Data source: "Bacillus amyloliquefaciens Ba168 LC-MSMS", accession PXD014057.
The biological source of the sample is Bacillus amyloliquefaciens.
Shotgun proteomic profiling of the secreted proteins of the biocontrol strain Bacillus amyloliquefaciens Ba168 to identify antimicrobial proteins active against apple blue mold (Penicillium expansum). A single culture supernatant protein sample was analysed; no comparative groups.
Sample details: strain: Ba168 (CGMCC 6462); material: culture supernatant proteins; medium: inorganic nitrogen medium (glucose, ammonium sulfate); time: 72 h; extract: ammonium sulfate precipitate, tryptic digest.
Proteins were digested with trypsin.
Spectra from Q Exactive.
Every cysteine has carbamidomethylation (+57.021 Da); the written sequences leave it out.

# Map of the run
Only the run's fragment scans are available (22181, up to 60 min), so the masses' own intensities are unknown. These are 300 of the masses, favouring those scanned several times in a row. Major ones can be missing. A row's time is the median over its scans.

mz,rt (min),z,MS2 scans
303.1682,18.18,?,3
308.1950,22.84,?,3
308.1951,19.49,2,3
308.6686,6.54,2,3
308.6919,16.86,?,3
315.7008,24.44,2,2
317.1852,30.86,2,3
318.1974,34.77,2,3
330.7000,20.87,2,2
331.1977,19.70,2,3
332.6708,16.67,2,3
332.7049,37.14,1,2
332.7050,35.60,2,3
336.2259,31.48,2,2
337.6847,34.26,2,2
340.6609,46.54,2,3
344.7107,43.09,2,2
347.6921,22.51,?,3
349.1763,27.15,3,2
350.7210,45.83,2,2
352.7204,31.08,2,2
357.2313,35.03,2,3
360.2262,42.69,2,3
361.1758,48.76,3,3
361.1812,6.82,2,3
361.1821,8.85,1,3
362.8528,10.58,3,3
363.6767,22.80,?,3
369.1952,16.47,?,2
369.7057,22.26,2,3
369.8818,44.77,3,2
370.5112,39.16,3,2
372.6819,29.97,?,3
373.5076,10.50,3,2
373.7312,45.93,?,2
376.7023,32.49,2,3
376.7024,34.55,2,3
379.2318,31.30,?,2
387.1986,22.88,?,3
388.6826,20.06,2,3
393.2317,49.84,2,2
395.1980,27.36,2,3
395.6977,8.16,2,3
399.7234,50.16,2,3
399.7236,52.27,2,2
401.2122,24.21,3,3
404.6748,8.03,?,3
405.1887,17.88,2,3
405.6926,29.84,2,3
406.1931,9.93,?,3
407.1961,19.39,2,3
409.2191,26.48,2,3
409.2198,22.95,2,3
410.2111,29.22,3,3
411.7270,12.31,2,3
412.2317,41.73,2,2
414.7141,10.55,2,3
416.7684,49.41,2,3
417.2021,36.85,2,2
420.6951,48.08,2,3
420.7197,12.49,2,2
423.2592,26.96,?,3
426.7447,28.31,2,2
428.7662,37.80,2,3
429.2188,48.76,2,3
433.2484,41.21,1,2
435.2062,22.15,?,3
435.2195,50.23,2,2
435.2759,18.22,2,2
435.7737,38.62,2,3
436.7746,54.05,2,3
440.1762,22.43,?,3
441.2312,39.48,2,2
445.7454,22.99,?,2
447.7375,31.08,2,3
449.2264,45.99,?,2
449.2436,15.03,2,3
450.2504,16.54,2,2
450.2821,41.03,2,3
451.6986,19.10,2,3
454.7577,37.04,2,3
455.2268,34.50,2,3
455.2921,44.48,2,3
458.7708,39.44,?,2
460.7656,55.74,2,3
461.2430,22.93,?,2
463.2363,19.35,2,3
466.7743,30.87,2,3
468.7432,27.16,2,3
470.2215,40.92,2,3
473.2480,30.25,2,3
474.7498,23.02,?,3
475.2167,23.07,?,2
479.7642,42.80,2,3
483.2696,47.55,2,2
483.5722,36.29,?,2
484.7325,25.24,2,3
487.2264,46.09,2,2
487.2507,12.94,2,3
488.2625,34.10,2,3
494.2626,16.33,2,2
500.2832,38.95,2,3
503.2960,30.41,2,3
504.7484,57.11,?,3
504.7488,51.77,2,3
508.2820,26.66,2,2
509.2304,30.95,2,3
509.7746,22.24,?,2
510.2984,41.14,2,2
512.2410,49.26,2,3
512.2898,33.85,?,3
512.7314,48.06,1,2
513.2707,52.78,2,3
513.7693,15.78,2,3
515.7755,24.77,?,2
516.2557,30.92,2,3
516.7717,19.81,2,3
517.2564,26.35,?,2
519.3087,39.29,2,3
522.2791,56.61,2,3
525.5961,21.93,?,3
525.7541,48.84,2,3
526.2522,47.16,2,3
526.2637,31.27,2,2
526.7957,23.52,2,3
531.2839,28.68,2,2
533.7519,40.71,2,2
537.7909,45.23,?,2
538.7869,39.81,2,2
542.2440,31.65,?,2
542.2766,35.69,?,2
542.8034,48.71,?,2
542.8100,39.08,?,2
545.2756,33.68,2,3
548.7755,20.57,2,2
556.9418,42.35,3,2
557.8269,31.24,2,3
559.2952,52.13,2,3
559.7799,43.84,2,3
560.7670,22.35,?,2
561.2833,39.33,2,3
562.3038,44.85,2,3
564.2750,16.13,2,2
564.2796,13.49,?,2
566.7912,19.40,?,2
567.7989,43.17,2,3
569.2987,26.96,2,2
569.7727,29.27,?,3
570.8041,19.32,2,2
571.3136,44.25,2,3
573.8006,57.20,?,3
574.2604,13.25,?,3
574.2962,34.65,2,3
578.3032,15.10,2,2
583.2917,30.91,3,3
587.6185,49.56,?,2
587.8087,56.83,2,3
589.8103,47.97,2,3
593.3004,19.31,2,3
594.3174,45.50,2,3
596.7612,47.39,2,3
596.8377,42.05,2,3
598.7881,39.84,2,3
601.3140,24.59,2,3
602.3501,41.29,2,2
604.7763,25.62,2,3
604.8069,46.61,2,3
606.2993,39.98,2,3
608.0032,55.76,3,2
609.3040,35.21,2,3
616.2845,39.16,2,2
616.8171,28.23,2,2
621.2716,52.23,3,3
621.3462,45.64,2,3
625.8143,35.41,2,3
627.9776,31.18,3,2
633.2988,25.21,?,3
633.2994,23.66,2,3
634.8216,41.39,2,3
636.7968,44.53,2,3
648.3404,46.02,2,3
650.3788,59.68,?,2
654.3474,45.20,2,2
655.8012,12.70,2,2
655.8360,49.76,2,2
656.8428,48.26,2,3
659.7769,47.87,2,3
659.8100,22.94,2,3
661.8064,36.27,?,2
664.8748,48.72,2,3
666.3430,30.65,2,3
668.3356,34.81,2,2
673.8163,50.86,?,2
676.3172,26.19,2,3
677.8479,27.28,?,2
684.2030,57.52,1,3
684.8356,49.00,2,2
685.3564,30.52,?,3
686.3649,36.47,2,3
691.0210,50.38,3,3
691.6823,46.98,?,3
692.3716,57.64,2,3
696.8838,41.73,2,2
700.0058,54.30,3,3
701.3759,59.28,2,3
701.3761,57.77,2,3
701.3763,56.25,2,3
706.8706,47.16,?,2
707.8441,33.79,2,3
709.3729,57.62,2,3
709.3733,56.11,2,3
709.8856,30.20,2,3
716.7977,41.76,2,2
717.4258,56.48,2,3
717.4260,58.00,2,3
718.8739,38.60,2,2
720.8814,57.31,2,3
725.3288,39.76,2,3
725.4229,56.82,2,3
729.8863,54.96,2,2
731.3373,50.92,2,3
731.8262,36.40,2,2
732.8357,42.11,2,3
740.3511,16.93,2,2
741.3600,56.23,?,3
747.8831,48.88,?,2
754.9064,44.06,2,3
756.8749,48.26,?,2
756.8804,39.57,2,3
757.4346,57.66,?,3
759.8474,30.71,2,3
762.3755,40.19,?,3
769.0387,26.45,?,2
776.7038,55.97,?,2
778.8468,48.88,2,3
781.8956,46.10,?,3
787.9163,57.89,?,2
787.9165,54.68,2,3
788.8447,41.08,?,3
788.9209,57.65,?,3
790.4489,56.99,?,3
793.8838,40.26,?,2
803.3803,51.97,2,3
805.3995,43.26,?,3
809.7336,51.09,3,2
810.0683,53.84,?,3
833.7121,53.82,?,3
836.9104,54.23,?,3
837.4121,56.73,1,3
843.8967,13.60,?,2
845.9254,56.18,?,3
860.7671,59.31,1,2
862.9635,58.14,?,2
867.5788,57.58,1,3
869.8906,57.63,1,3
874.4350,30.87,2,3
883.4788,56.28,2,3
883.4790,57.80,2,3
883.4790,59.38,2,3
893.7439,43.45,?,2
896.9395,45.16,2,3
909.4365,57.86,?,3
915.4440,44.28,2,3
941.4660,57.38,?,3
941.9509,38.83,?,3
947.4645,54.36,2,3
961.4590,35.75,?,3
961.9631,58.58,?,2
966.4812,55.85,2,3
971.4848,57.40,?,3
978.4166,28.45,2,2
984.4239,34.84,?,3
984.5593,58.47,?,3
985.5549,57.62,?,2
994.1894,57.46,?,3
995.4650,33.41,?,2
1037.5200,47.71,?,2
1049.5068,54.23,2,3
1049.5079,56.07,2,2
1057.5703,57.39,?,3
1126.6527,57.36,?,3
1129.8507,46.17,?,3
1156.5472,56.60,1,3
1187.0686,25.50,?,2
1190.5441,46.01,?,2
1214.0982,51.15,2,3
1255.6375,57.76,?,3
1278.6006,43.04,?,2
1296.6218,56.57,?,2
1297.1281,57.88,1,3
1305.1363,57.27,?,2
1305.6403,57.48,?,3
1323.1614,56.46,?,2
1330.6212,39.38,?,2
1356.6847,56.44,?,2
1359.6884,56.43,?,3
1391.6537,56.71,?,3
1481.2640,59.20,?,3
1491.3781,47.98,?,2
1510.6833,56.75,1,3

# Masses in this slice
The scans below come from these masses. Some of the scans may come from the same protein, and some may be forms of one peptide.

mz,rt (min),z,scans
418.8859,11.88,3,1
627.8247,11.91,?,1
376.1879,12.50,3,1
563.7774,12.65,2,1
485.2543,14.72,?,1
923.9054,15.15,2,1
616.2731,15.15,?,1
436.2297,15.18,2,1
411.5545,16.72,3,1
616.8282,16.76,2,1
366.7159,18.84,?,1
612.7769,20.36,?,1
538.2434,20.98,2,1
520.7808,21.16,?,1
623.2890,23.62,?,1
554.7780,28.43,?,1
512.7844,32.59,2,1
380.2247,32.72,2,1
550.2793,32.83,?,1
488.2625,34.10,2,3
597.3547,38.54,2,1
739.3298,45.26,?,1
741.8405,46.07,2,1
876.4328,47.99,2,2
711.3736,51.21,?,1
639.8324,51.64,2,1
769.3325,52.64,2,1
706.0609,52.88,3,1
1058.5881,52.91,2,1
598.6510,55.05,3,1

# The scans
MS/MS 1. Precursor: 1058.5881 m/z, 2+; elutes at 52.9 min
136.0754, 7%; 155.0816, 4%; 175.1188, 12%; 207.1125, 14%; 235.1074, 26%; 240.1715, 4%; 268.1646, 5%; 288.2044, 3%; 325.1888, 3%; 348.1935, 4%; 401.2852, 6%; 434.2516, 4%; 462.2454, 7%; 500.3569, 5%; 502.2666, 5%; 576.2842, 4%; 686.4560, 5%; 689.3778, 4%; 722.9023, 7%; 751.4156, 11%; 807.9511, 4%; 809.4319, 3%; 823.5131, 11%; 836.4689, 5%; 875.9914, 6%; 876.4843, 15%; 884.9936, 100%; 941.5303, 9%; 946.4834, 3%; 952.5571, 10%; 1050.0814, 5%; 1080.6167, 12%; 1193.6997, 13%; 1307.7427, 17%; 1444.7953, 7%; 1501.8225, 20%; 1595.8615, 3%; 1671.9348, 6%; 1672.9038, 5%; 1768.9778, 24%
Peptide: AYIPGIGHNLQEHSVVLIR 99%
From: Small ribosomal subunit protein uS12 (rpsL, A0A9Q5JMK0)
Ion assignments: 884.9936 y16^2; 235.1074 b2; 1768.9778 y16; 1501.8225 y13; 1307.7427 y11; 876.4843 y16-17^2; 207.1125 a2; 1193.6997 y10; 1080.6167 y9; 175.1188 y1; 823.5131 y7; 751.4156 y13^2; 952.5571 y8; 941.5303 y17^2; 1444.7953 y12; 136.0754 immonium Y; 722.9023 y12^2; 462.2454 b9^2; 875.9914 y16-18^2; 401.2852 y3; 1671.9348 y15; 686.4560 y6; 268.1646 internal IPG; 502.2666 b5; 1050.0814 p-17^2; 500.3569 y4; 836.4689 y15^2; 576.2842 internal PGIGHN; 807.9511 y14^2; 348.1935 b3; 155.0816 internal PG; 288.2044 y2; 809.4319 b8; 325.1888 internal PGIG

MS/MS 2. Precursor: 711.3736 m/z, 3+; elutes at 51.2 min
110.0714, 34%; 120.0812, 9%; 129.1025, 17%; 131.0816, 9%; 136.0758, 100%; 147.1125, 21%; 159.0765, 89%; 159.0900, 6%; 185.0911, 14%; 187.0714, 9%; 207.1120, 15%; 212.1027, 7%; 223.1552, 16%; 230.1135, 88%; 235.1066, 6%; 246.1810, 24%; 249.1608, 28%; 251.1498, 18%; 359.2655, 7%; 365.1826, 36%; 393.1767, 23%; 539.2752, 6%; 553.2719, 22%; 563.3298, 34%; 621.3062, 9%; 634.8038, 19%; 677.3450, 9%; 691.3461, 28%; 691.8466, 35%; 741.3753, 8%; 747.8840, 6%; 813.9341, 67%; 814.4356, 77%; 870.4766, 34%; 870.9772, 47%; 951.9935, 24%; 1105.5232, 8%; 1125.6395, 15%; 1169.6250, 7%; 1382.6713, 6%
Peptide: TGAYIGEVTDVRPNHYLVK 99%
From: Kinase-associated lipoprotein B (PV946_18425, A0AAP3YI96)
Ion assignments: 136.0758 immonium Y; 159.0765 b2; 230.1135 b3; 814.4356 y14^2 13C; 813.9341 y14^2; 365.1826 a4; 110.0714 immonium H; 563.3298 y9^2; 870.4766 y7; 246.1810 y2; 393.1767 b4; 147.1125 y1; 129.1025 y1-18; 207.1120 internal AY-28; 131.0816 a2; 187.0714 internal GE; 212.1027 b3-18; 359.2655 y3; 235.1066 internal AY

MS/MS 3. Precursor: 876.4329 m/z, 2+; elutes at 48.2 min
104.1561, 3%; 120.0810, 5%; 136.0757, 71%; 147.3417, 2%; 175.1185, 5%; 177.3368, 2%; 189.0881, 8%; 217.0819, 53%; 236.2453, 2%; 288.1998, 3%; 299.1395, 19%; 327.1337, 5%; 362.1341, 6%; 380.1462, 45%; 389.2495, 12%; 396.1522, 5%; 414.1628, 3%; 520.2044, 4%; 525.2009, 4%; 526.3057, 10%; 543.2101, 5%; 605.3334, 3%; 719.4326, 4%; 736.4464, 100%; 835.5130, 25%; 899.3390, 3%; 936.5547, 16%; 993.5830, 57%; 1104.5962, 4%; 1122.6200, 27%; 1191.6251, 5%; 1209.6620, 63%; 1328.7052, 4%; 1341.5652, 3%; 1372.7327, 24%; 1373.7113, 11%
Peptide: SEYYSEGTVPLHTLR 99%
From: Small ribosomal subunit protein uS3 (rpsC, A0A0D7XNT1)
Ion assignments: 736.4464 y6; 136.0757 immonium Y; 1209.6620 y11; 993.5830 y9; 217.0819 b2; 380.1462 b3; 1122.6200 y10; 835.5130 y7; 1372.7327 y12; 299.1395 internal YY-28; 936.5547 y8; 389.2495 y3; 526.3057 y4; 189.0881 a2; 362.1341 b3-18; 396.1522 internal YYS-18; 1191.6251 y11-18; 327.1337 internal YY; 175.1185 y1; 543.2101 b4; 719.4326 y6-17; 1104.5962 y10-18; 525.2009 b4-18; 414.1628 internal YYS; 605.3334 y11^2; 899.3390 b8-18; 288.1998 y2

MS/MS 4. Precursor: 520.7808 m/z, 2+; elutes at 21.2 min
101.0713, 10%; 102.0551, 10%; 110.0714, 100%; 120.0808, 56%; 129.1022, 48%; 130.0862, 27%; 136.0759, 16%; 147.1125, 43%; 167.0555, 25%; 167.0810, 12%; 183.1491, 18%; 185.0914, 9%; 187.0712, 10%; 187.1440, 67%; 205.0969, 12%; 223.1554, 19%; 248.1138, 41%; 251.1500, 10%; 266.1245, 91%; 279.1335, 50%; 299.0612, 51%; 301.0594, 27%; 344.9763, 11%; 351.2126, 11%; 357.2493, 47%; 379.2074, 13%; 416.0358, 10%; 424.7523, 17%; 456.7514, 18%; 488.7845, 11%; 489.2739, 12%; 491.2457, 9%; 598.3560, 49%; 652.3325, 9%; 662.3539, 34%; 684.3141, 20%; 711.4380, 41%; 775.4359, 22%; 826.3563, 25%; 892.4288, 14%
Peptide: GAHIGTM(+15.99)PLK 99%
From: Probable transaldolase (fsa, A0A9Q3LI29)
Ion assignments: 110.0714 immonium H; 266.1245 b3; 598.3560 y6-64; 129.1022 y1-18; 357.2493 y3; 147.1125 y1; 248.1138 b3-18; 711.4380 y7-64; 662.3539 y6; 130.0862 y1-17; 775.4359 y7; 684.3141 b7; 223.1554 internal HI-28; 456.7514 y8^2; 424.7523 y8-64^2; 379.2074 b4; 488.7845 p-64^2; 351.2126 a4; 101.0713 a2; 251.1500 internal HI

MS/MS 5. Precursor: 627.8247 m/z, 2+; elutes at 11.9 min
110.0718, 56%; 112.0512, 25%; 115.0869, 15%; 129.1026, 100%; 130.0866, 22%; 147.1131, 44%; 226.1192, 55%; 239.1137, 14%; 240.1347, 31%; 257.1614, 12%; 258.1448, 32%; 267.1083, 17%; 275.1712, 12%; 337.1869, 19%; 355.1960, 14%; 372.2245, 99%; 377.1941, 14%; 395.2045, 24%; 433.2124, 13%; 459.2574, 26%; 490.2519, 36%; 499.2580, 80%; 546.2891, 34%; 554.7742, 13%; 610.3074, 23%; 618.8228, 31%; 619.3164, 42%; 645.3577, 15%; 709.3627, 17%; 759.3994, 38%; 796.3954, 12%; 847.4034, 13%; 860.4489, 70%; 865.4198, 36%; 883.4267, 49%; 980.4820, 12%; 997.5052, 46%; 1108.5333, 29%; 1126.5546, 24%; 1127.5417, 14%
Peptide: KEHTNVSSPQK 99%
From: Small ribosomal subunit protein uS12 (rpsL, A0A9Q5JMK0)
Ion assignments: 129.1026 y1-18; 372.2245 y3; 499.2580 y9^2; 860.4489 y8; 110.0718 immonium H; 226.1192 internal PQ; 883.4267 b8; 997.5052 y9; 147.1131 y1; 619.3164 p-17^2; 759.3994 y7; 490.2519 y9-18^2; 865.4198 b8-18; 546.2891 y5; 258.1448 b2; 240.1347 b2-18; 618.8228 p-18^2; 1108.5333 b10; 459.2574 y4; 1126.5546 y10; 395.2045 b3; 130.0866 y1-17; 709.3627 b6; 267.1083 internal EH; 645.3577 y6; 355.1960 y3-17; 377.1941 b3-18; 239.1137 internal HT; 433.2124 b8-18^2; 554.7742 b10^2; 980.4820 b9; 257.1614 y2-18; 275.1712 y2; 796.3954 b7

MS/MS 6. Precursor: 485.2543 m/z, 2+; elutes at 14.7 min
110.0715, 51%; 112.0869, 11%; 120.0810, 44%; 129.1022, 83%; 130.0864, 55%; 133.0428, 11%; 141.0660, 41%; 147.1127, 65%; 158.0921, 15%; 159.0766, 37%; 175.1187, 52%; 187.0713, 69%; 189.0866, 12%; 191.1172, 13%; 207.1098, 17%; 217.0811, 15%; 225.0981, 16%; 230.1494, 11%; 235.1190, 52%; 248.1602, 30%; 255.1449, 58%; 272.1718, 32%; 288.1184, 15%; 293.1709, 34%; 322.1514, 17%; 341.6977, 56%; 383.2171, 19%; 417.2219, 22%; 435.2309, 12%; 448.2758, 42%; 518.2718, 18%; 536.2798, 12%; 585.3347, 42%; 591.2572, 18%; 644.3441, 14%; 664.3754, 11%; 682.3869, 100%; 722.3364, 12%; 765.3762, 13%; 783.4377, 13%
Peptide: ADTPHSITK 99%
From: DUF1775 domain-containing protein (PV946_16080, A0AAP3YGE3)
Ion assignments: 682.3869 y6; 129.1022 y1-18; 187.0713 b2; 147.1127 y1; 341.6977 y6^2; 130.0864 y1-17; 235.1190 internal PH; 110.0715 immonium H; 585.3347 y5; 448.2758 y4; 159.0766 a2; 293.1709 y5^2; 248.1602 y2; 383.2171 y7-18^2; 591.2572 b6-18; 322.1514 internal PHS; 225.0981 internal HS; 217.0811 internal DT; 288.1184 b3; 783.4377 y7; 435.2309 internal PHSI; 189.0866 internal DT-28; 536.2798 internal PHSIT; 230.1494 y2-18; 664.3754 y6-18

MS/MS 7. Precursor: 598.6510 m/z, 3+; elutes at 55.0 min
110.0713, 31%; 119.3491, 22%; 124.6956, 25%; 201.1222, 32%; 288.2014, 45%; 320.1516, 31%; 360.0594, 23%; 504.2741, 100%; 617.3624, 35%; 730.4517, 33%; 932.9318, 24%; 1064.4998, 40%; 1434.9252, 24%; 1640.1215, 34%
Peptide: LDDIGHNGLELISEIR 90%
From: Probable transaldolase (fsa, A0A9Q3LI29)
Ion assignments: 504.2741 y4; 288.2014 y2; 1064.4998 b10; 617.3624 y5; 730.4517 y6; 201.1222 a2; 110.0713 immonium H

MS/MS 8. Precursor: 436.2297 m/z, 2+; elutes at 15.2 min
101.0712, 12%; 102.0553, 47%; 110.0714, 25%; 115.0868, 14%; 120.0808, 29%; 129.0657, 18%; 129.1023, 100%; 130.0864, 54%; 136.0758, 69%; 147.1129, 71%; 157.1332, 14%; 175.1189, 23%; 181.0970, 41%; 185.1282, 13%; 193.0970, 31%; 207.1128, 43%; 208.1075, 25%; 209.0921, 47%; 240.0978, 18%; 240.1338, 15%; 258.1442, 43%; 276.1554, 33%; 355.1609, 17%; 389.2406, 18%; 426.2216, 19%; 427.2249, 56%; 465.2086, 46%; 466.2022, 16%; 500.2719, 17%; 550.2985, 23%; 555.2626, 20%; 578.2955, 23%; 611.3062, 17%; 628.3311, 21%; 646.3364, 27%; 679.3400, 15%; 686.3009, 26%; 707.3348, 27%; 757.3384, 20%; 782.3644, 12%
Peptide: QPEQIEK 99%
From: Carboxylesterase (BKP66_08965, A0AAP7N801)
Ion assignments: 129.1023 y1-18; 147.1129 y1; 427.2249 p-18^2; 130.0864 y1-17; 209.0921 b2-17; 102.0553 immonium E; 465.2086 b4-18; 258.1442 y2-18; 276.1554 y2; 707.3348 b6-18; 646.3364 y5; 208.1075 b2-18; 578.2955 b5-18; 628.3311 y5-18; 389.2406 y3; 355.1609 b3; 500.2719 y4-17; 101.0712 a1

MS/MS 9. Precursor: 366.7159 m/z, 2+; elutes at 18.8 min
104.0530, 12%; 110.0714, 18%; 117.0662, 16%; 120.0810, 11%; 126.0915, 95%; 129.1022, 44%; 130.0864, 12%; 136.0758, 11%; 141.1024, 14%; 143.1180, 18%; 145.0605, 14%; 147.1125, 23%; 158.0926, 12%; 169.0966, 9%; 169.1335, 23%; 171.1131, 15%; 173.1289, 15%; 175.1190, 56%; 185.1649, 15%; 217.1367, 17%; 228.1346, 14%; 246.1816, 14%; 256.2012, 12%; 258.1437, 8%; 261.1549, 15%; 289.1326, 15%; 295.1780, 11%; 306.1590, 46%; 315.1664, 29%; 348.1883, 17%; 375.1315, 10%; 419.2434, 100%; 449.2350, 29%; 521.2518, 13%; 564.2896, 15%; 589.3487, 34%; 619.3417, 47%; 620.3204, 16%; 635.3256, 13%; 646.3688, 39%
Peptide: LGTQSVK 60%
From: cysteine-S-conjugate beta-lyase (PV946_18435, A0AAP4DJV2), if the peptide is right
Ion assignments: 619.3417 y6; 129.1022 y1-18; 147.1125 y1; 143.1180 a2; 171.1131 b2; 246.1816 y2; 130.0864 y1-17

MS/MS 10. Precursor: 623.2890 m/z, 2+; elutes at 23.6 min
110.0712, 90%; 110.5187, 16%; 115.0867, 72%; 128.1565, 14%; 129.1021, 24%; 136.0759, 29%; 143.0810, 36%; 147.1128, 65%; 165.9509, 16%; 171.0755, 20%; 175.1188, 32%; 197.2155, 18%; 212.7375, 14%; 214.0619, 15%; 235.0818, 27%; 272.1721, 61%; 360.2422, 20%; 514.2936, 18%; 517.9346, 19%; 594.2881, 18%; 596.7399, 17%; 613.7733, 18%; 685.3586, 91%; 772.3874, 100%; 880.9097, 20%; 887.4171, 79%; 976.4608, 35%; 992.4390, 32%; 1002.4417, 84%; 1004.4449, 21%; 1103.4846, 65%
Peptide: AATDDSGNELPR 99%
From: Type I polyketide synthase (PV946_01905, A0AAP4DGS1)
Ion assignments: 772.3874 y7; 685.3586 y6; 1002.4417 y9; 887.4171 y8; 115.0867 a2; 1103.4846 y10; 272.1721 y2; 143.0810 b2; 175.1188 y1; 514.2936 y4

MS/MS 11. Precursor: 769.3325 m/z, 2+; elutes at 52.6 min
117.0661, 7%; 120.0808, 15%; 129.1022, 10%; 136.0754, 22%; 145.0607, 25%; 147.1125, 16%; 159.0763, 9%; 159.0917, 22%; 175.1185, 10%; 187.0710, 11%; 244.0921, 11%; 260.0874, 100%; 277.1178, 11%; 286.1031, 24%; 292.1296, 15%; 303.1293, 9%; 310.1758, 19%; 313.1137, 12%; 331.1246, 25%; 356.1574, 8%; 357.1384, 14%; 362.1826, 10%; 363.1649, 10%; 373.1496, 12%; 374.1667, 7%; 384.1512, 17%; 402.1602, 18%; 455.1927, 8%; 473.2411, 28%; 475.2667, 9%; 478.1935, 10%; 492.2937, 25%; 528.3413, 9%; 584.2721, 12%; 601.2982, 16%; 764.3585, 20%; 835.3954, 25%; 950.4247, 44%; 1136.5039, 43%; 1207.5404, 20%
Peptide: SGDAAWDAYQYYK 99%
From: DUF1775 domain-containing protein (PV946_16080, A0AAP3YGE3)
Ion assignments: 260.0874 b3; 950.4247 y7; 1136.5039 y8; 473.2411 y3; 835.3954 y6; 331.1246 b4; 145.0607 b2; 159.0917 immonium W; 136.0754 immonium Y; 1207.5404 y9; 764.3585 y5; 310.1758 y2; 402.1602 b5; 384.1512 b5-18; 147.1125 y1; 601.2982 y4; 292.1296 internal YQ; 373.1496 internal AWD; 584.2721 y4-17; 313.1137 b4-18; 187.0710 internal DA; 244.0921 internal GDA; 129.1022 y1-18; 478.1935 internal DAYQ; 363.1649 internal AYQ; 303.1293 a4; 159.0763 internal DA-28; 455.1927 internal YQY; 374.1667 a5; 117.0661 a2

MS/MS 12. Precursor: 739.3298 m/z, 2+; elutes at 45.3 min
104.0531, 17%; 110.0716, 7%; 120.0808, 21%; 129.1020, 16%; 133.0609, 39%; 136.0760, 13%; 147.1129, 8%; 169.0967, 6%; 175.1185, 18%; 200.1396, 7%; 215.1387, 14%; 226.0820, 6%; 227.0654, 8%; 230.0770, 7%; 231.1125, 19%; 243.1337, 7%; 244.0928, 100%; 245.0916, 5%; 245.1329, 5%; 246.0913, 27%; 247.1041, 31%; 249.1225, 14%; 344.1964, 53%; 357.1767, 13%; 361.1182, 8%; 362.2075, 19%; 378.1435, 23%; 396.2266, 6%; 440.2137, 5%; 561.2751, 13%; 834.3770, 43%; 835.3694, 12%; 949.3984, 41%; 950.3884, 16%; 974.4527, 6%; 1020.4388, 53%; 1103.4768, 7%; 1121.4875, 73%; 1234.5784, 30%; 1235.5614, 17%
Peptide: DQLTADGSEWAER 99%
From: Kinase-associated lipoprotein B (PV946_18425, A0AAP3YI96)
Ion assignments: 244.0928 b2; 1121.4875 y10; 1020.4388 y9; 834.3770 y7; 949.3984 y8; 1234.5784 y11; 175.1185 y1; 215.1387 internal LT; 561.2751 y4; 357.1767 b3; 227.0654 b2-17; 1103.4768 b10; 226.0820 b2-18; 440.2137 b4-18

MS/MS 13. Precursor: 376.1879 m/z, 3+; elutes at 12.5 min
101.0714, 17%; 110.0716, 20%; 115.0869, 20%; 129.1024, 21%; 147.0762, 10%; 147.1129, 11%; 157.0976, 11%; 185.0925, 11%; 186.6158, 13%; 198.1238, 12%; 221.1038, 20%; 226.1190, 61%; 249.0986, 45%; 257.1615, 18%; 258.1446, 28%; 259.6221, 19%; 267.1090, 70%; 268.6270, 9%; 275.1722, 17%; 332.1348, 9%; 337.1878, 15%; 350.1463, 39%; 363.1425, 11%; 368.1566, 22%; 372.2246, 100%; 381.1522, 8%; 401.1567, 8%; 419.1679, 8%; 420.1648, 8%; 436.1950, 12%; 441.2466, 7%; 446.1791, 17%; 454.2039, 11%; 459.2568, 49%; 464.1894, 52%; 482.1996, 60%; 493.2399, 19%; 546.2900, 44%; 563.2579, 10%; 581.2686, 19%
Against scan 5, this peptide measures about 128.09 Da lighter. Recurring here: that scan's y1, y2, y3, y4 and y5. Moved by the same mass: scan 5's b3 to 267.1090 (b2 here), b6 to 581.2686 (b5 here).
Peptide: EHTNVSSPQK 99%
From: Small ribosomal subunit protein uS12 (rpsL, A0A9Q5JMK0)
Ion assignments: 372.2246 y3; 267.1090 b2; 226.1190 internal PQ; 482.1996 b4; 464.1894 b4-18; 459.2568 y4; 249.0986 b2-18; 546.2900 y5; 350.1463 b3-18; 258.1446 y2-17; 368.1566 b3; 129.1024 y1-18; 110.0716 immonium H; 581.2686 b5; 257.1615 y2-18; 101.0714 immonium Q; 275.1722 y2; 186.6158 y3^2; 198.1238 internal PQ-28; 147.1129 y1; 157.0976 internal SP-28; 454.2039 a4; 185.0925 internal SP; 563.2579 b5-18; 441.2466 y4-18

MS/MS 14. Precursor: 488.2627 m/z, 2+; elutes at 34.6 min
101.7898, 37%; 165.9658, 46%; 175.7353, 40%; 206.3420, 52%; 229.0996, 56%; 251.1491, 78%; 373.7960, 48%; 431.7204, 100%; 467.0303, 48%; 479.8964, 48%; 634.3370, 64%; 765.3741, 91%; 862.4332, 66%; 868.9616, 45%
Peptide: IPMTSEGLK 85%
From: Probable transaldolase (fsa, A0A9Q3LI29)
Ion assignments: 431.7204 y8^2; 765.3741 y7; 862.4332 y8; 634.3370 y6

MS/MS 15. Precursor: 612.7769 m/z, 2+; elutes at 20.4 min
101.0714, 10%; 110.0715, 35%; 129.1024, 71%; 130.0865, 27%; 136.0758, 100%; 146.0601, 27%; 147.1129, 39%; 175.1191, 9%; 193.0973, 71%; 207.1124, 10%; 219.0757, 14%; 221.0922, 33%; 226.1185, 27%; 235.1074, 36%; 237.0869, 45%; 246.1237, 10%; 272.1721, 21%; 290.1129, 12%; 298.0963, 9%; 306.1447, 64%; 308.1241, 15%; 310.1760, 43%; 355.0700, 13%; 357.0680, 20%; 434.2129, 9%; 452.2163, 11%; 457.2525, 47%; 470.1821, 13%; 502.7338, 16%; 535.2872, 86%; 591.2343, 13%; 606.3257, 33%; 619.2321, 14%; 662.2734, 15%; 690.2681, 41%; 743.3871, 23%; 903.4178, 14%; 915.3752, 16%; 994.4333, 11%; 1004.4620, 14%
Peptide: GYTCHAPQYK 99%
From: Carboxylesterase (BKP66_08965, A0AAP7N801)
Ion assignments: 136.0758 immonium Y; 535.2872 y4; 193.0973 a2; 129.1024 y1-18; 310.1760 y2; 690.2681 b6; 147.1129 y1; 110.0715 immonium H; 221.0922 b2; 606.3257 y5; 226.1185 internal PQ; 130.0865 y1-17; 743.3871 y6; 915.3752 b8; 502.7338 y8^2; 662.2734 a6; 1004.4620 y8; 619.2321 b5; 903.4178 y7; 470.1821 internal TCHA; 591.2343 a5; 452.2163 y7^2; 101.0714 immonium Q; 298.0963 internal CH; 434.2129 internal HAPQ

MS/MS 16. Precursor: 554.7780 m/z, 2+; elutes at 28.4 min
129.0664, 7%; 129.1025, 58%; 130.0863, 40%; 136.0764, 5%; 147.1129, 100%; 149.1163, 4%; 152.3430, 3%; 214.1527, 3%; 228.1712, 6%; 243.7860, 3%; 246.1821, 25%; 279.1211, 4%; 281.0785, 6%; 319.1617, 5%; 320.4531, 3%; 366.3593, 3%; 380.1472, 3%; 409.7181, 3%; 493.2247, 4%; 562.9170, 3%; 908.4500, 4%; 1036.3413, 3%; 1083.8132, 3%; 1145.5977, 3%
Peptide: KTPDYEEVK 90%
From: DUF4467 domain-containing protein (BKP66_15670, A0AAP7N4H4)
Ion assignments: 147.1129 y1; 129.1025 y1-18; 130.0863 y1-17; 246.1821 y2; 228.1712 y2-18; 136.0764 immonium Y

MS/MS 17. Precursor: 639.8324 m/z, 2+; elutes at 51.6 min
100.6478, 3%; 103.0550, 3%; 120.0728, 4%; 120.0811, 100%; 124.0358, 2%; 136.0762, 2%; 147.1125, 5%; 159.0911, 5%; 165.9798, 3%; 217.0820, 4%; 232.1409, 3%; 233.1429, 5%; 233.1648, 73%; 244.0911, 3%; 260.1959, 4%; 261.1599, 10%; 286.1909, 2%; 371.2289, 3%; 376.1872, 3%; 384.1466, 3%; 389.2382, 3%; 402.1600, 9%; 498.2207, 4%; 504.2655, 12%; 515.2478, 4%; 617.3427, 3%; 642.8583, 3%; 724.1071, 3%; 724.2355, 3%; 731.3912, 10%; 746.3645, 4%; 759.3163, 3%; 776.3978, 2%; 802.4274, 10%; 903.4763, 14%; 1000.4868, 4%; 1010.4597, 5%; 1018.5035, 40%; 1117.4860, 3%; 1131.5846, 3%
Peptide: FIDTANIDEIK 99%
From: Probable transaldolase (fsa, A0A9Q3LI29)
Ion assignments: 120.0811 immonium F; 233.1648 a2; 1018.5035 y9; 903.4763 y8; 504.2655 y4; 261.1599 b2; 731.3912 y6; 802.4274 y7; 402.1600 internal DTAN; 147.1125 y1; 260.1959 y2; 1000.4868 y9-18; 217.0820 internal DT; 371.2289 y3-18; 1131.5846 y10; 376.1872 b3; 617.3427 y5; 389.2382 y3

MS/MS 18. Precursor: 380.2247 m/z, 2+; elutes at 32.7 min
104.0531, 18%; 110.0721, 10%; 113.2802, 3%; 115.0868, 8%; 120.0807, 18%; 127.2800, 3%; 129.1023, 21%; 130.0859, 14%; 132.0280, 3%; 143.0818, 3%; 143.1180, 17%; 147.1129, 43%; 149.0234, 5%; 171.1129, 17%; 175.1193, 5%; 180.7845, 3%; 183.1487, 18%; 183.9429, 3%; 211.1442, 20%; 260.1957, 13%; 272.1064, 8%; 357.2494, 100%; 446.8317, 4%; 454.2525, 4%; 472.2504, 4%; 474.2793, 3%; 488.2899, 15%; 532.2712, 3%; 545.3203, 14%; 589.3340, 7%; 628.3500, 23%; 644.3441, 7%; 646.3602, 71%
Peptide: IGTMPLK 99%
From: Probable transaldolase (fsa, A0A9Q3LI29)
Ion assignments: 357.2494 y3; 646.3602 y6; 147.1129 y1; 628.3500 y6-18; 129.1023 y1-18; 211.1442 internal PL; 183.1487 internal PL-28; 104.0531 immonium M; 143.1180 a2; 171.1129 b2; 488.2899 y4; 130.0859 y1-17; 260.1957 y2; 589.3340 y5

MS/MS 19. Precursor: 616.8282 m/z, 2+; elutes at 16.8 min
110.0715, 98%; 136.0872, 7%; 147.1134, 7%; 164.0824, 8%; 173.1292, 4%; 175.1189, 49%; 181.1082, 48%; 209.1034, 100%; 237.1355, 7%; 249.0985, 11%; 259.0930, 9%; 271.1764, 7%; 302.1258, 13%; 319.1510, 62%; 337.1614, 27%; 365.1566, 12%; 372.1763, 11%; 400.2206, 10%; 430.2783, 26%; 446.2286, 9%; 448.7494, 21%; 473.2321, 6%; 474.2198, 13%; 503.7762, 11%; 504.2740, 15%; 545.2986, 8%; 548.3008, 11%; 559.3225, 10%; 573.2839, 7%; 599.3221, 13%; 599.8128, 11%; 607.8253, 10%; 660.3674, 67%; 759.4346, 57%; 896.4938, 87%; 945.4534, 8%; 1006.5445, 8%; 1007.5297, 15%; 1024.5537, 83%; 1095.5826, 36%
Peptide: HAQHVTEAALR 99%
From: Probable transaldolase (fsa, A0A9Q3LI29)
Ion assignments: 209.1034 b2; 110.0715 immonium H; 896.4938 y8; 1024.5537 y9; 660.3674 y6; 319.1510 b3-18; 759.4346 y7; 175.1189 y1; 181.1082 a2; 1095.5826 y10; 337.1614 b3; 430.2783 y4; 448.7494 y8^2; 1007.5297 y9-17; 474.2198 b4; 548.3008 y10^2; 503.7762 y9-18^2; 607.8253 p-18^2; 559.3225 y5; 446.2286 a4; 1006.5445 y9-18; 945.4534 b9; 237.1355 internal HV; 573.2839 b5; 271.1764 y2-17; 473.2321 b9^2

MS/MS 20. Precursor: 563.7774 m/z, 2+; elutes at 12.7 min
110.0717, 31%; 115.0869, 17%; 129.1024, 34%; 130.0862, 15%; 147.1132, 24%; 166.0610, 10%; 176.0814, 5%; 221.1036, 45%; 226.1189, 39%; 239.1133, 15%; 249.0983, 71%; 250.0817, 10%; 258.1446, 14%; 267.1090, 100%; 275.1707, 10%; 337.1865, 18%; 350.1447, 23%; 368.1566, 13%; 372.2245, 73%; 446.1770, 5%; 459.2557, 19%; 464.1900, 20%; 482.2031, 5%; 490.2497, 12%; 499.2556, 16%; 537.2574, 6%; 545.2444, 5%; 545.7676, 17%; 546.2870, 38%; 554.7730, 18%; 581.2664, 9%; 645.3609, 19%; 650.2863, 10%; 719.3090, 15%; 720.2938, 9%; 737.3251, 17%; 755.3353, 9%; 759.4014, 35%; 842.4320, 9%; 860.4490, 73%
The same neutral mass as scan 13, in a different charge state and at about the same time. Recurring here: that scan's b3, b4, b5, y1, y2, y3, y4 and y5.
Peptide: EHTNVSSPQK 99%
From: Small ribosomal subunit protein uS12 (rpsL, A0A9Q5JMK0)
Ion assignments: 267.1090 b2; 860.4490 y8; 372.2245 y3; 249.0983 b2-18; 226.1189 internal PQ; 546.2870 y5; 759.4014 y7; 129.1024 y1-18; 110.0717 immonium H; 147.1132 y1; 350.1447 b3-18; 464.1900 b4-18; 459.2557 y4; 645.3609 y6; 554.7730 p-18^2; 737.3251 b7-18; 499.2556 y9^2; 239.1133 a2; 130.0862 y1-17; 258.1446 y2-17; 368.1566 b3; 490.2497 y9-18^2; 650.2863 b6-18; 275.1707 y2; 842.4320 y8-18; 755.3353 b7; 581.2664 b5; 482.2031 b4

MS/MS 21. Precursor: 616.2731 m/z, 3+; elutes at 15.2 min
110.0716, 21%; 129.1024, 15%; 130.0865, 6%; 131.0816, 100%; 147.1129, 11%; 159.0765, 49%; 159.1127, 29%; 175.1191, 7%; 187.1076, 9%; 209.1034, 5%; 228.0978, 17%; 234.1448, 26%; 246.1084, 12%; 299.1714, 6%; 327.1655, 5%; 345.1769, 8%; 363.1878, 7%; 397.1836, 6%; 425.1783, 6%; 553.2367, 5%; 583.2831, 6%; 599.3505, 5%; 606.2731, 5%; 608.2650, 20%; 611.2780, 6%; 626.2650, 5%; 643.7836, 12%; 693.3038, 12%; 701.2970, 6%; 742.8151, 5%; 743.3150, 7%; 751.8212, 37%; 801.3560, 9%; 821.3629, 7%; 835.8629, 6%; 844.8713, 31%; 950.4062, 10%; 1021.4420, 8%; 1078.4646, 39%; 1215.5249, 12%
Peptide: SASVTDAHGAEQSNEESK 99%
From: DUF1775 domain-containing protein (PV946_16080, A0AAP3YGE3)
Ion assignments: 131.0816 a2; 159.0765 b2; 1078.4646 y10; 751.8212 y14^2; 844.8713 y16^2; 159.1127 internal SV-28; 234.1448 y2; 110.0716 immonium H; 608.2650 y11^2; 228.0978 b3-18; 129.1024 y1-18; 643.7836 y12^2; 246.1084 b3; 693.3038 y6; 1215.5249 y11; 147.1129 y1; 950.4062 y8; 187.1076 internal SV; 801.3560 y15^2; 345.1769 b4; 1021.4420 y9; 743.3150 y14-17^2; 821.3629 y7; 363.1878 y3; 425.1783 internal TDAH; 130.0865 y1-17; 701.2970 y13^2; 835.8629 y16-18^2; 209.1034 internal AH; 606.2731 y5; 742.8151 b15^2; 327.1655 b4-18

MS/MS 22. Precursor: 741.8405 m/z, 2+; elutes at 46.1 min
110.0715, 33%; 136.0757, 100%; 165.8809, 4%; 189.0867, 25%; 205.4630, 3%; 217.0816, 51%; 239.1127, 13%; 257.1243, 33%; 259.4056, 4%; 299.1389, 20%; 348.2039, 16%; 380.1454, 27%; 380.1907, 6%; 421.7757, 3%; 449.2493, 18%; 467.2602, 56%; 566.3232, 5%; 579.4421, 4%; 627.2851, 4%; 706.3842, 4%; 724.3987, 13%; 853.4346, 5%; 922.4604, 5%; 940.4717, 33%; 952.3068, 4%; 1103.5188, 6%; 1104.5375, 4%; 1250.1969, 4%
Against scan 3, this peptide measures about 269.18 Da lighter. Recurring here: scan 3's b2 and b3. Moved by the same mass: that scan's y4 to 257.1243 (y2 here), y6 to 467.2602 (y4 here), y7 to 566.3232 (y5 here), y9 to 724.3987 (y7 here), y10 to 853.4346 (y8 here).
Peptide: SEYYSEGTVPLHT 99%
From: Small ribosomal subunit protein uS3 (rpsC, A0A0D7XNT1)
Ion assignments: 136.0757 immonium Y; 467.2602 y4; 217.0816 b2; 257.1243 y2; 940.4717 y9; 110.0715 immonium H; 380.1454 b3; 189.0867 a2; 449.2493 y4-18; 348.2039 internal PLH; 239.1127 y2-18; 724.3987 y7; 566.3232 y5; 922.4604 y9-18; 853.4346 y8; 706.3842 y7-18

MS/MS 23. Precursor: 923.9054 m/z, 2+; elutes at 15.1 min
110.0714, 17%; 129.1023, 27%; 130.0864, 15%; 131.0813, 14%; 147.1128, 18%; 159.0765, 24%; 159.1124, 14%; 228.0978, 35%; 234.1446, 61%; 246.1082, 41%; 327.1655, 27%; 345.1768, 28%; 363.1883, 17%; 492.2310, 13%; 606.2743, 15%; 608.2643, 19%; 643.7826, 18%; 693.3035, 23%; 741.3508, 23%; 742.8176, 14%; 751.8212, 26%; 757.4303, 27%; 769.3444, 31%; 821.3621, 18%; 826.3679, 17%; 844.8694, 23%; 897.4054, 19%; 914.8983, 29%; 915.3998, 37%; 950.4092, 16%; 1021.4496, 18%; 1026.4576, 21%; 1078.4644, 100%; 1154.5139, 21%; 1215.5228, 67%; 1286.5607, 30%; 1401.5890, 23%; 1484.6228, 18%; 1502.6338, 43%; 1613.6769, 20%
Same neutral mass as scan 21, at another charge and at about the same time. Shared peaks include scan 21's y8, y9, y10, y11, y11^2, y12^2, y14^2 and y16^2.
Peptide: SASVTDAHGAEQSNEESK 99%
From: DUF1775 domain-containing protein (PV946_16080, A0AAP3YGE3)
Ion assignments: 1078.4644 y10; 1215.5228 y11; 234.1446 y2; 1502.6338 y14; 246.1082 b3; 915.3998 p-17^2; 228.0978 b3-18; 769.3444 b8; 1286.5607 y12; 914.8983 p-18^2; 345.1768 b4; 327.1655 b4-18; 129.1023 y1-18; 751.8212 y14^2; 159.0765 b2; 844.8694 y16^2; 693.3035 y6; 1401.5890 y13; 741.3508 a8; 1154.5139 b12; 1026.4576 b11; 1613.6769 b16; 608.2643 y11^2; 897.4054 b10; 1021.4496 y9; 1484.6228 b15; 147.1128 y1; 643.7826 y12^2; 821.3621 y7; 363.1883 y3; 110.0714 immonium H; 826.3679 b9; 950.4092 y8; 130.0864 y1-17; 606.2743 y5; 131.0813 a2; 742.8176 b15^2; 492.2310 y4

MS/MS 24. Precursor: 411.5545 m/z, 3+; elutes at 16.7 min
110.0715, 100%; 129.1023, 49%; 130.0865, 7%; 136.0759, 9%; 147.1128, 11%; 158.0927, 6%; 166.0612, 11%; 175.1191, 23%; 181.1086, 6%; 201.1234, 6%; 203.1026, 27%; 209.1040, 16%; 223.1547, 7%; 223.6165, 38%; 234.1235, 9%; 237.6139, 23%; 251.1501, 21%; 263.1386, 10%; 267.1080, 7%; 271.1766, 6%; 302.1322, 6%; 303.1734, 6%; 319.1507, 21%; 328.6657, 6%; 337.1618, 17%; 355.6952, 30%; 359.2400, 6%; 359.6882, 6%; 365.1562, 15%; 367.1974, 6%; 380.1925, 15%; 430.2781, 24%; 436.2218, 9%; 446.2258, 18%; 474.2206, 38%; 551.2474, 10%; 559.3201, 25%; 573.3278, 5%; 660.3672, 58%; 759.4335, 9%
Same neutral mass as scan 19, at another charge and at about the same time. Shared peaks include scan 19's b2, b3, b4, y1, y4, y5, y6 and y7.
Peptide: HAQHVTEAALR 99%
From: Probable transaldolase (fsa, A0A9Q3LI29)
Ion assignments: 110.0715 immonium H; 660.3672 y6; 474.2206 b4; 559.3201 y5; 430.2781 y4; 237.6139 b4^2; 175.1191 y1; 319.1507 b3-18; 446.2258 a4; 337.1618 b3; 209.1040 b2; 759.4335 y7; 328.6657 b6-18^2; 302.1322 internal TEA; 201.1234 internal VT; 158.0927 y1-17; 181.1086 a2; 271.1766 y2-17; 359.2400 y3

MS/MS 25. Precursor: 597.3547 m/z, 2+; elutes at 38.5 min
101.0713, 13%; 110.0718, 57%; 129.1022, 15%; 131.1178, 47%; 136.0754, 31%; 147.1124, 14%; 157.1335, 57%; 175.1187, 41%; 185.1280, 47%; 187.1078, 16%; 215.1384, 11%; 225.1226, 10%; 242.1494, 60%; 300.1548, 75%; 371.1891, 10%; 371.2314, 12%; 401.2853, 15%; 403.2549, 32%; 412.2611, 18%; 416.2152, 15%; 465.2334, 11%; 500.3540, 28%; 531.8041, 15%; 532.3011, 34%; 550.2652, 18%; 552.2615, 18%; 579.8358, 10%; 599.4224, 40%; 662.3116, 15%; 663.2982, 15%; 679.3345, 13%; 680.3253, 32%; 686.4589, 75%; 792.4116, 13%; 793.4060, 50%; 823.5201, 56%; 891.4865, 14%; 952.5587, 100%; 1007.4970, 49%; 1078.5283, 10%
Relative to scan 1, this peptide measures about 922.47 Da lighter. The peaks in common include scan 1's y1, y3, y4, y6, y7 and y8.
Peptide: LQEHSVVLIR 99%
From: Small ribosomal subunit protein uS12 (rpsL, A0A9Q5JMK0)
Ion assignments: 952.5587 y8; 686.4589 y6; 242.1494 b2; 110.0718 immonium H; 823.5201 y7; 793.4060 b7; 175.1187 y1; 599.4224 y5; 532.3011 y9-17^2; 403.2549 y7-18^2; 500.3540 y4; 412.2611 y7^2; 187.1078 internal SV; 401.2853 y3; 531.8041 y9-18^2; 101.0713 immonium Q; 225.1226 b2-17; 371.1891 b3

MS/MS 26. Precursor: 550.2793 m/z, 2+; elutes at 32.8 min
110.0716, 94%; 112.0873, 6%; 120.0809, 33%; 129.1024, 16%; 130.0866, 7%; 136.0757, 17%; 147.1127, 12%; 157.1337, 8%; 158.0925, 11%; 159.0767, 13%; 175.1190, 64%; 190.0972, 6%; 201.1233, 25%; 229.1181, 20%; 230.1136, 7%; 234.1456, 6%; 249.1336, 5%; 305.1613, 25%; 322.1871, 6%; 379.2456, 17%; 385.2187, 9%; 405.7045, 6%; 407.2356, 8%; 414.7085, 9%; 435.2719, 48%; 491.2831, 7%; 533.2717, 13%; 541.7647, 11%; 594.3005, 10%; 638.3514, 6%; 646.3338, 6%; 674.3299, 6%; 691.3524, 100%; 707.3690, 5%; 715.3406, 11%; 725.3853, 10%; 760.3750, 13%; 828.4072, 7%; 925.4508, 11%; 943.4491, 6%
Peptide: RLDYVYDR 99%
From: Aminotransferase (BKP66_02500, A0AAP7TCI6)
Ion assignments: 175.1190 y1; 136.0757 immonium Y; 158.0925 y1-17; 715.3406 y5; 925.4508 b7; 541.7647 p-17^2; 385.2187 b3; 112.0873 immonium R-17; 943.4491 y7

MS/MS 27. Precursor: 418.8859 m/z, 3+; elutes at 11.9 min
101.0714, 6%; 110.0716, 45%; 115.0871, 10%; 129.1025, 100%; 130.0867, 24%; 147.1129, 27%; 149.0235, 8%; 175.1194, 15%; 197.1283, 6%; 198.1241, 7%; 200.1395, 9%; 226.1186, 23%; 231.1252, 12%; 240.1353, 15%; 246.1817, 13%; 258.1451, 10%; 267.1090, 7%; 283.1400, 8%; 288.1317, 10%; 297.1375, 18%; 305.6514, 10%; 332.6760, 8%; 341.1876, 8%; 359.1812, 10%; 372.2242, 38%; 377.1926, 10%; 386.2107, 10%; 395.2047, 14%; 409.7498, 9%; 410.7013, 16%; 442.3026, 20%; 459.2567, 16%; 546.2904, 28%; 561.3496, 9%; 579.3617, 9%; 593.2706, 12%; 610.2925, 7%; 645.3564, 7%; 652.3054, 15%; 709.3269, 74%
Same neutral mass as scan 5, in a different charge state and at about the same time. The peaks in common include scan 5's b2, b3, y1, y3, y4, y5 and y6.
Peptide: KEHTNVSSPQK 99%
From: Small ribosomal subunit protein uS12 (rpsL, A0A9Q5JMK0)
Ion assignments: 129.1025 y1-18; 110.0716 immonium H; 372.2242 y3; 546.2904 y5; 147.1129 y1; 130.0867 y1-17; 297.1375 b5-17^2; 459.2567 y4; 240.1353 b2-18; 395.2047 b3; 593.2706 b5-17; 377.1926 b3-18; 258.1451 b2; 305.6514 b5^2; 645.3564 y6; 610.2925 b5; 101.0714 immonium Q

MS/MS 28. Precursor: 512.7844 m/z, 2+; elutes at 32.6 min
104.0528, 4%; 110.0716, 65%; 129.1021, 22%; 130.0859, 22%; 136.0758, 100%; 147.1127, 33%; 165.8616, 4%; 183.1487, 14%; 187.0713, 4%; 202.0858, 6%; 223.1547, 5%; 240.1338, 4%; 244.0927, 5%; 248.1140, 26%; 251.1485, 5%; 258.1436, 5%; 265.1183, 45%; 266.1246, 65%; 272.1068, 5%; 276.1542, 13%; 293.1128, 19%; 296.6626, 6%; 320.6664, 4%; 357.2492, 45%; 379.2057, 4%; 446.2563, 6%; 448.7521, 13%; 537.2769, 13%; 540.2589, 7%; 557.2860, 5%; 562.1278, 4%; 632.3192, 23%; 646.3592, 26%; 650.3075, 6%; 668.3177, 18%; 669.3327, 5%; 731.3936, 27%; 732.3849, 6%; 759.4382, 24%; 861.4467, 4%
Against scan 4, the neutral mass is about 15.99 Da lighter. Recurring here: scan 4's b3, b4, y1 and y3. Shifted by that mass, divided by the ion's charge: scan 4's b7 to 668.3177, y6 to 646.3592, y7 to 759.4382, y8^2 to 448.7521.
Peptide: GAHIGTMPLK 99%
From: Probable transaldolase (fsa, A0A9Q3LI29)
Ion assignments: 110.0716 immonium H; 266.1246 b3; 357.2492 y3; 147.1127 y1; 248.1140 b3-18; 646.3592 y6; 759.4382 y7; 129.1021 y1-18; 130.0859 y1-17; 668.3177 b7; 537.2769 b6; 448.7521 y8^2; 650.3075 b7-18; 223.1547 internal HI-28; 251.1485 internal HI; 104.0528 immonium M; 379.2057 b4

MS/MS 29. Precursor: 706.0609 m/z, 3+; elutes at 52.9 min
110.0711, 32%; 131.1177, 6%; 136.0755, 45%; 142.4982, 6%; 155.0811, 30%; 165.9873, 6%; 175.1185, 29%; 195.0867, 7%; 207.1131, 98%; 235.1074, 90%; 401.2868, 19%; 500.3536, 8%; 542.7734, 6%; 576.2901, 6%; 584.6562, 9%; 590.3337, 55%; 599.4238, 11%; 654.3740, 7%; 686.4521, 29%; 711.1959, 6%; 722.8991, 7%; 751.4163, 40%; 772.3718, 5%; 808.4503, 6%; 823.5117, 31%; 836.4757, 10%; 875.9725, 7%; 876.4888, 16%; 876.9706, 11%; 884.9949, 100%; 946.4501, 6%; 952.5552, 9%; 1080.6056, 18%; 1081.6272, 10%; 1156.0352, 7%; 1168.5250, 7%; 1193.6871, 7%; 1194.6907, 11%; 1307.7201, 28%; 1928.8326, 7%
The same neutral mass as scan 1, at another charge and at about the same time. Recurring here: that scan's y8, y9, y10, y11, y12^2, y13^2, y15^2 and y16^2.
Peptide: AYIPGIGHNLQEHSVVLIR 99%
From: Small ribosomal subunit protein uS12 (rpsL, A0A9Q5JMK0)
Ion assignments: 884.9949 y16^2; 207.1131 a2; 235.1074 b2; 590.3337 y16^3; 136.0755 immonium Y; 751.4163 y13^2; 110.0711 immonium H; 823.5117 y7; 155.0811 internal PG; 686.4521 y6; 175.1185 y1; 1307.7201 y11; 401.2868 y3; 1080.6056 y9; 876.4888 y16-17^2; 599.4238 y5; 836.4757 y15^2; 952.5552 y8; 500.3536 y4; 654.3740 y11^2; 1193.6871 y10; 195.0867 internal GH; 722.8991 y12^2; 576.2901 internal PGIGHN

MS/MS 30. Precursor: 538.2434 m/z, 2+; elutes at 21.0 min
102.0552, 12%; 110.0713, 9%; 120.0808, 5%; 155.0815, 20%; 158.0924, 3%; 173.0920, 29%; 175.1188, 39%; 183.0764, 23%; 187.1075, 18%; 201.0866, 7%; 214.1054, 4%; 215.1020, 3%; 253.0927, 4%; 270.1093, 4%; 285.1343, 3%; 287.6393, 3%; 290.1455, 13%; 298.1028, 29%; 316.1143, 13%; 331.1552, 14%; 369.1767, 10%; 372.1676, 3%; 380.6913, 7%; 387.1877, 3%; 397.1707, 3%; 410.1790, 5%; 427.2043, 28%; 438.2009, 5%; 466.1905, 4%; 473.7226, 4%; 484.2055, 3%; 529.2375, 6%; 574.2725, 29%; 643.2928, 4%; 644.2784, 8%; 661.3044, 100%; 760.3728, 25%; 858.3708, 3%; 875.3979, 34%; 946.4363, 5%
Peptide: EADVSFHDR 99%
From: Probable transaldolase (fsa, A0A9Q3LI29)
Ion assignments: 661.3044 y5; 175.1188 y1; 875.3979 y7; 173.0920 a2; 574.2725 y4; 298.1028 b3-18; 427.2043 y3; 760.3728 y6; 183.0764 b2-18; 187.1075 internal VS; 331.1552 y5^2; 290.1455 y2; 316.1143 b3; 102.0552 a1; 110.0713 immonium H; 644.2784 y5-17; 201.0866 b2; 380.6913 y6^2; 529.2375 p-18^2; 410.1790 y3-17; 946.4363 y8; 438.2009 y7^2; 120.0808 immonium F; 643.2928 y5-18; 253.0927 internal HD; 473.7226 y8^2; 484.2055 b5-18; 397.1707 b4-18; 215.1020 internal DV; 858.3708 y7-17; 372.1676 internal SFH; 285.1343 internal FH; 287.6393 y4^2; 158.0924 y1-17

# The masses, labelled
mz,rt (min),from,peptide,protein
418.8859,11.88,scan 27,KEHTNVSSPQK,rpsL
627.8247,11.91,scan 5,KEHTNVSSPQK,rpsL
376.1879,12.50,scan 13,EHTNVSSPQK,rpsL
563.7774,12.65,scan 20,EHTNVSSPQK,rpsL
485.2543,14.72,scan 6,ADTPHSITK,DUF1775 domain-containing protein (A0AAP3YGE3)
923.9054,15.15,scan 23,SASVTDAHGAEQSNEESK,DUF1775 domain-containing protein (A0AAP3YGE3)
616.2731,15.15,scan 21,SASVTDAHGAEQSNEESK,DUF1775 domain-containing protein (A0AAP3YGE3)
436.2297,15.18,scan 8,QPEQIEK,Carboxylesterase (A0AAP7N801)
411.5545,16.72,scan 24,HAQHVTEAALR,fsa
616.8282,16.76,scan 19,HAQHVTEAALR,fsa
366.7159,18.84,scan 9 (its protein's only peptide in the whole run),LGTQSVK (uncertain),"cysteine-S-conjugate beta-lyase (A0AAP4DJV2), if the peptide is right (rests on one peptide)"
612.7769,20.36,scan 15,GYTCHAPQYK,Carboxylesterase (A0AAP7N801)
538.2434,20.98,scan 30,EADVSFHDR,fsa
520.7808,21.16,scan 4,GAHIGTM(+15.99)PLK,fsa
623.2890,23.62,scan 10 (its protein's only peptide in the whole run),AATDDSGNELPR,Type I polyketide synthase (A0AAP4DGS1) (rests on one peptide)
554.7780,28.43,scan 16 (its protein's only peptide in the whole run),KTPDYEEVK,DUF4467 domain-containing protein (A0AAP7N4H4) (rests on one peptide)
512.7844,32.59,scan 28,GAHIGTMPLK,fsa
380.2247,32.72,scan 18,IGTMPLK,fsa
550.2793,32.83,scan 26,RLDYVYDR,Aminotransferase (A0AAP7TCI6)
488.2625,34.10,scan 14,IPMTSEGLK,fsa
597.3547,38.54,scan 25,LQEHSVVLIR,rpsL
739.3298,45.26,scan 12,DQLTADGSEWAER,Kinase-associated lipoprotein B (A0AAP3YI96)
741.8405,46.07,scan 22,SEYYSEGTVPLHT,rpsC
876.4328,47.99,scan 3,SEYYSEGTVPLHTLR,rpsC
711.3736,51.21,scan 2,TGAYIGEVTDVRPNHYLVK,Kinase-associated lipoprotein B (A0AAP3YI96)
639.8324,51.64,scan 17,FIDTANIDEIK,fsa
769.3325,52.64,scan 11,SGDAAWDAYQYYK,DUF1775 domain-containing protein (A0AAP3YGE3)
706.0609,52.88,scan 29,AYIPGIGHNLQEHSVVLIR,rpsL
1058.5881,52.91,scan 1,AYIPGIGHNLQEHSVVLIR,rpsL
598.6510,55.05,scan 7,LDDIGHNGLELISEIR,fsa

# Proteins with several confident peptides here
- Scans 1, 5, 13, 20, 25, 27 and 29: 4 peptides of Small ribosomal subunit protein uS12 (rpsL, A0A9Q5JMK0). These scans cover residues 33-43 and 78-96 of its 138 residues.
- Scans 2 and 12: 2 peptides of Kinase-associated lipoprotein B (PV946_18425, A0AAP3YI96). These scans cover residues 16-34 and 100-112 of its 128 residues.
- Scans 3 and 22: 2 peptides of Small ribosomal subunit protein uS3 (rpsC, A0A0D7XNT1). These scans cover residues 164-178 of its 218 residues.
- Scans 4, 7, 14, 17, 18, 19, 24, 28 and 30: 7 peptides of Probable transaldolase (fsa, A0A9Q3LI29). These scans cover residues 4-14, 35-43, 85-93, 134-149 and 168-188 of its 212 residues.
- Scans 6, 11, 21 and 23: 3 peptides of DUF1775 domain-containing protein (PV946_16080, A0AAP3YGE3). These scans cover residues 118-130, 143-151 and 155-172 of its 203 residues.
- Scans 8 and 15: 2 peptides of Carboxylesterase (BKP66_08965, A0AAP7N801). These scans cover residues 42-51 and 144-150 of its 246 residues.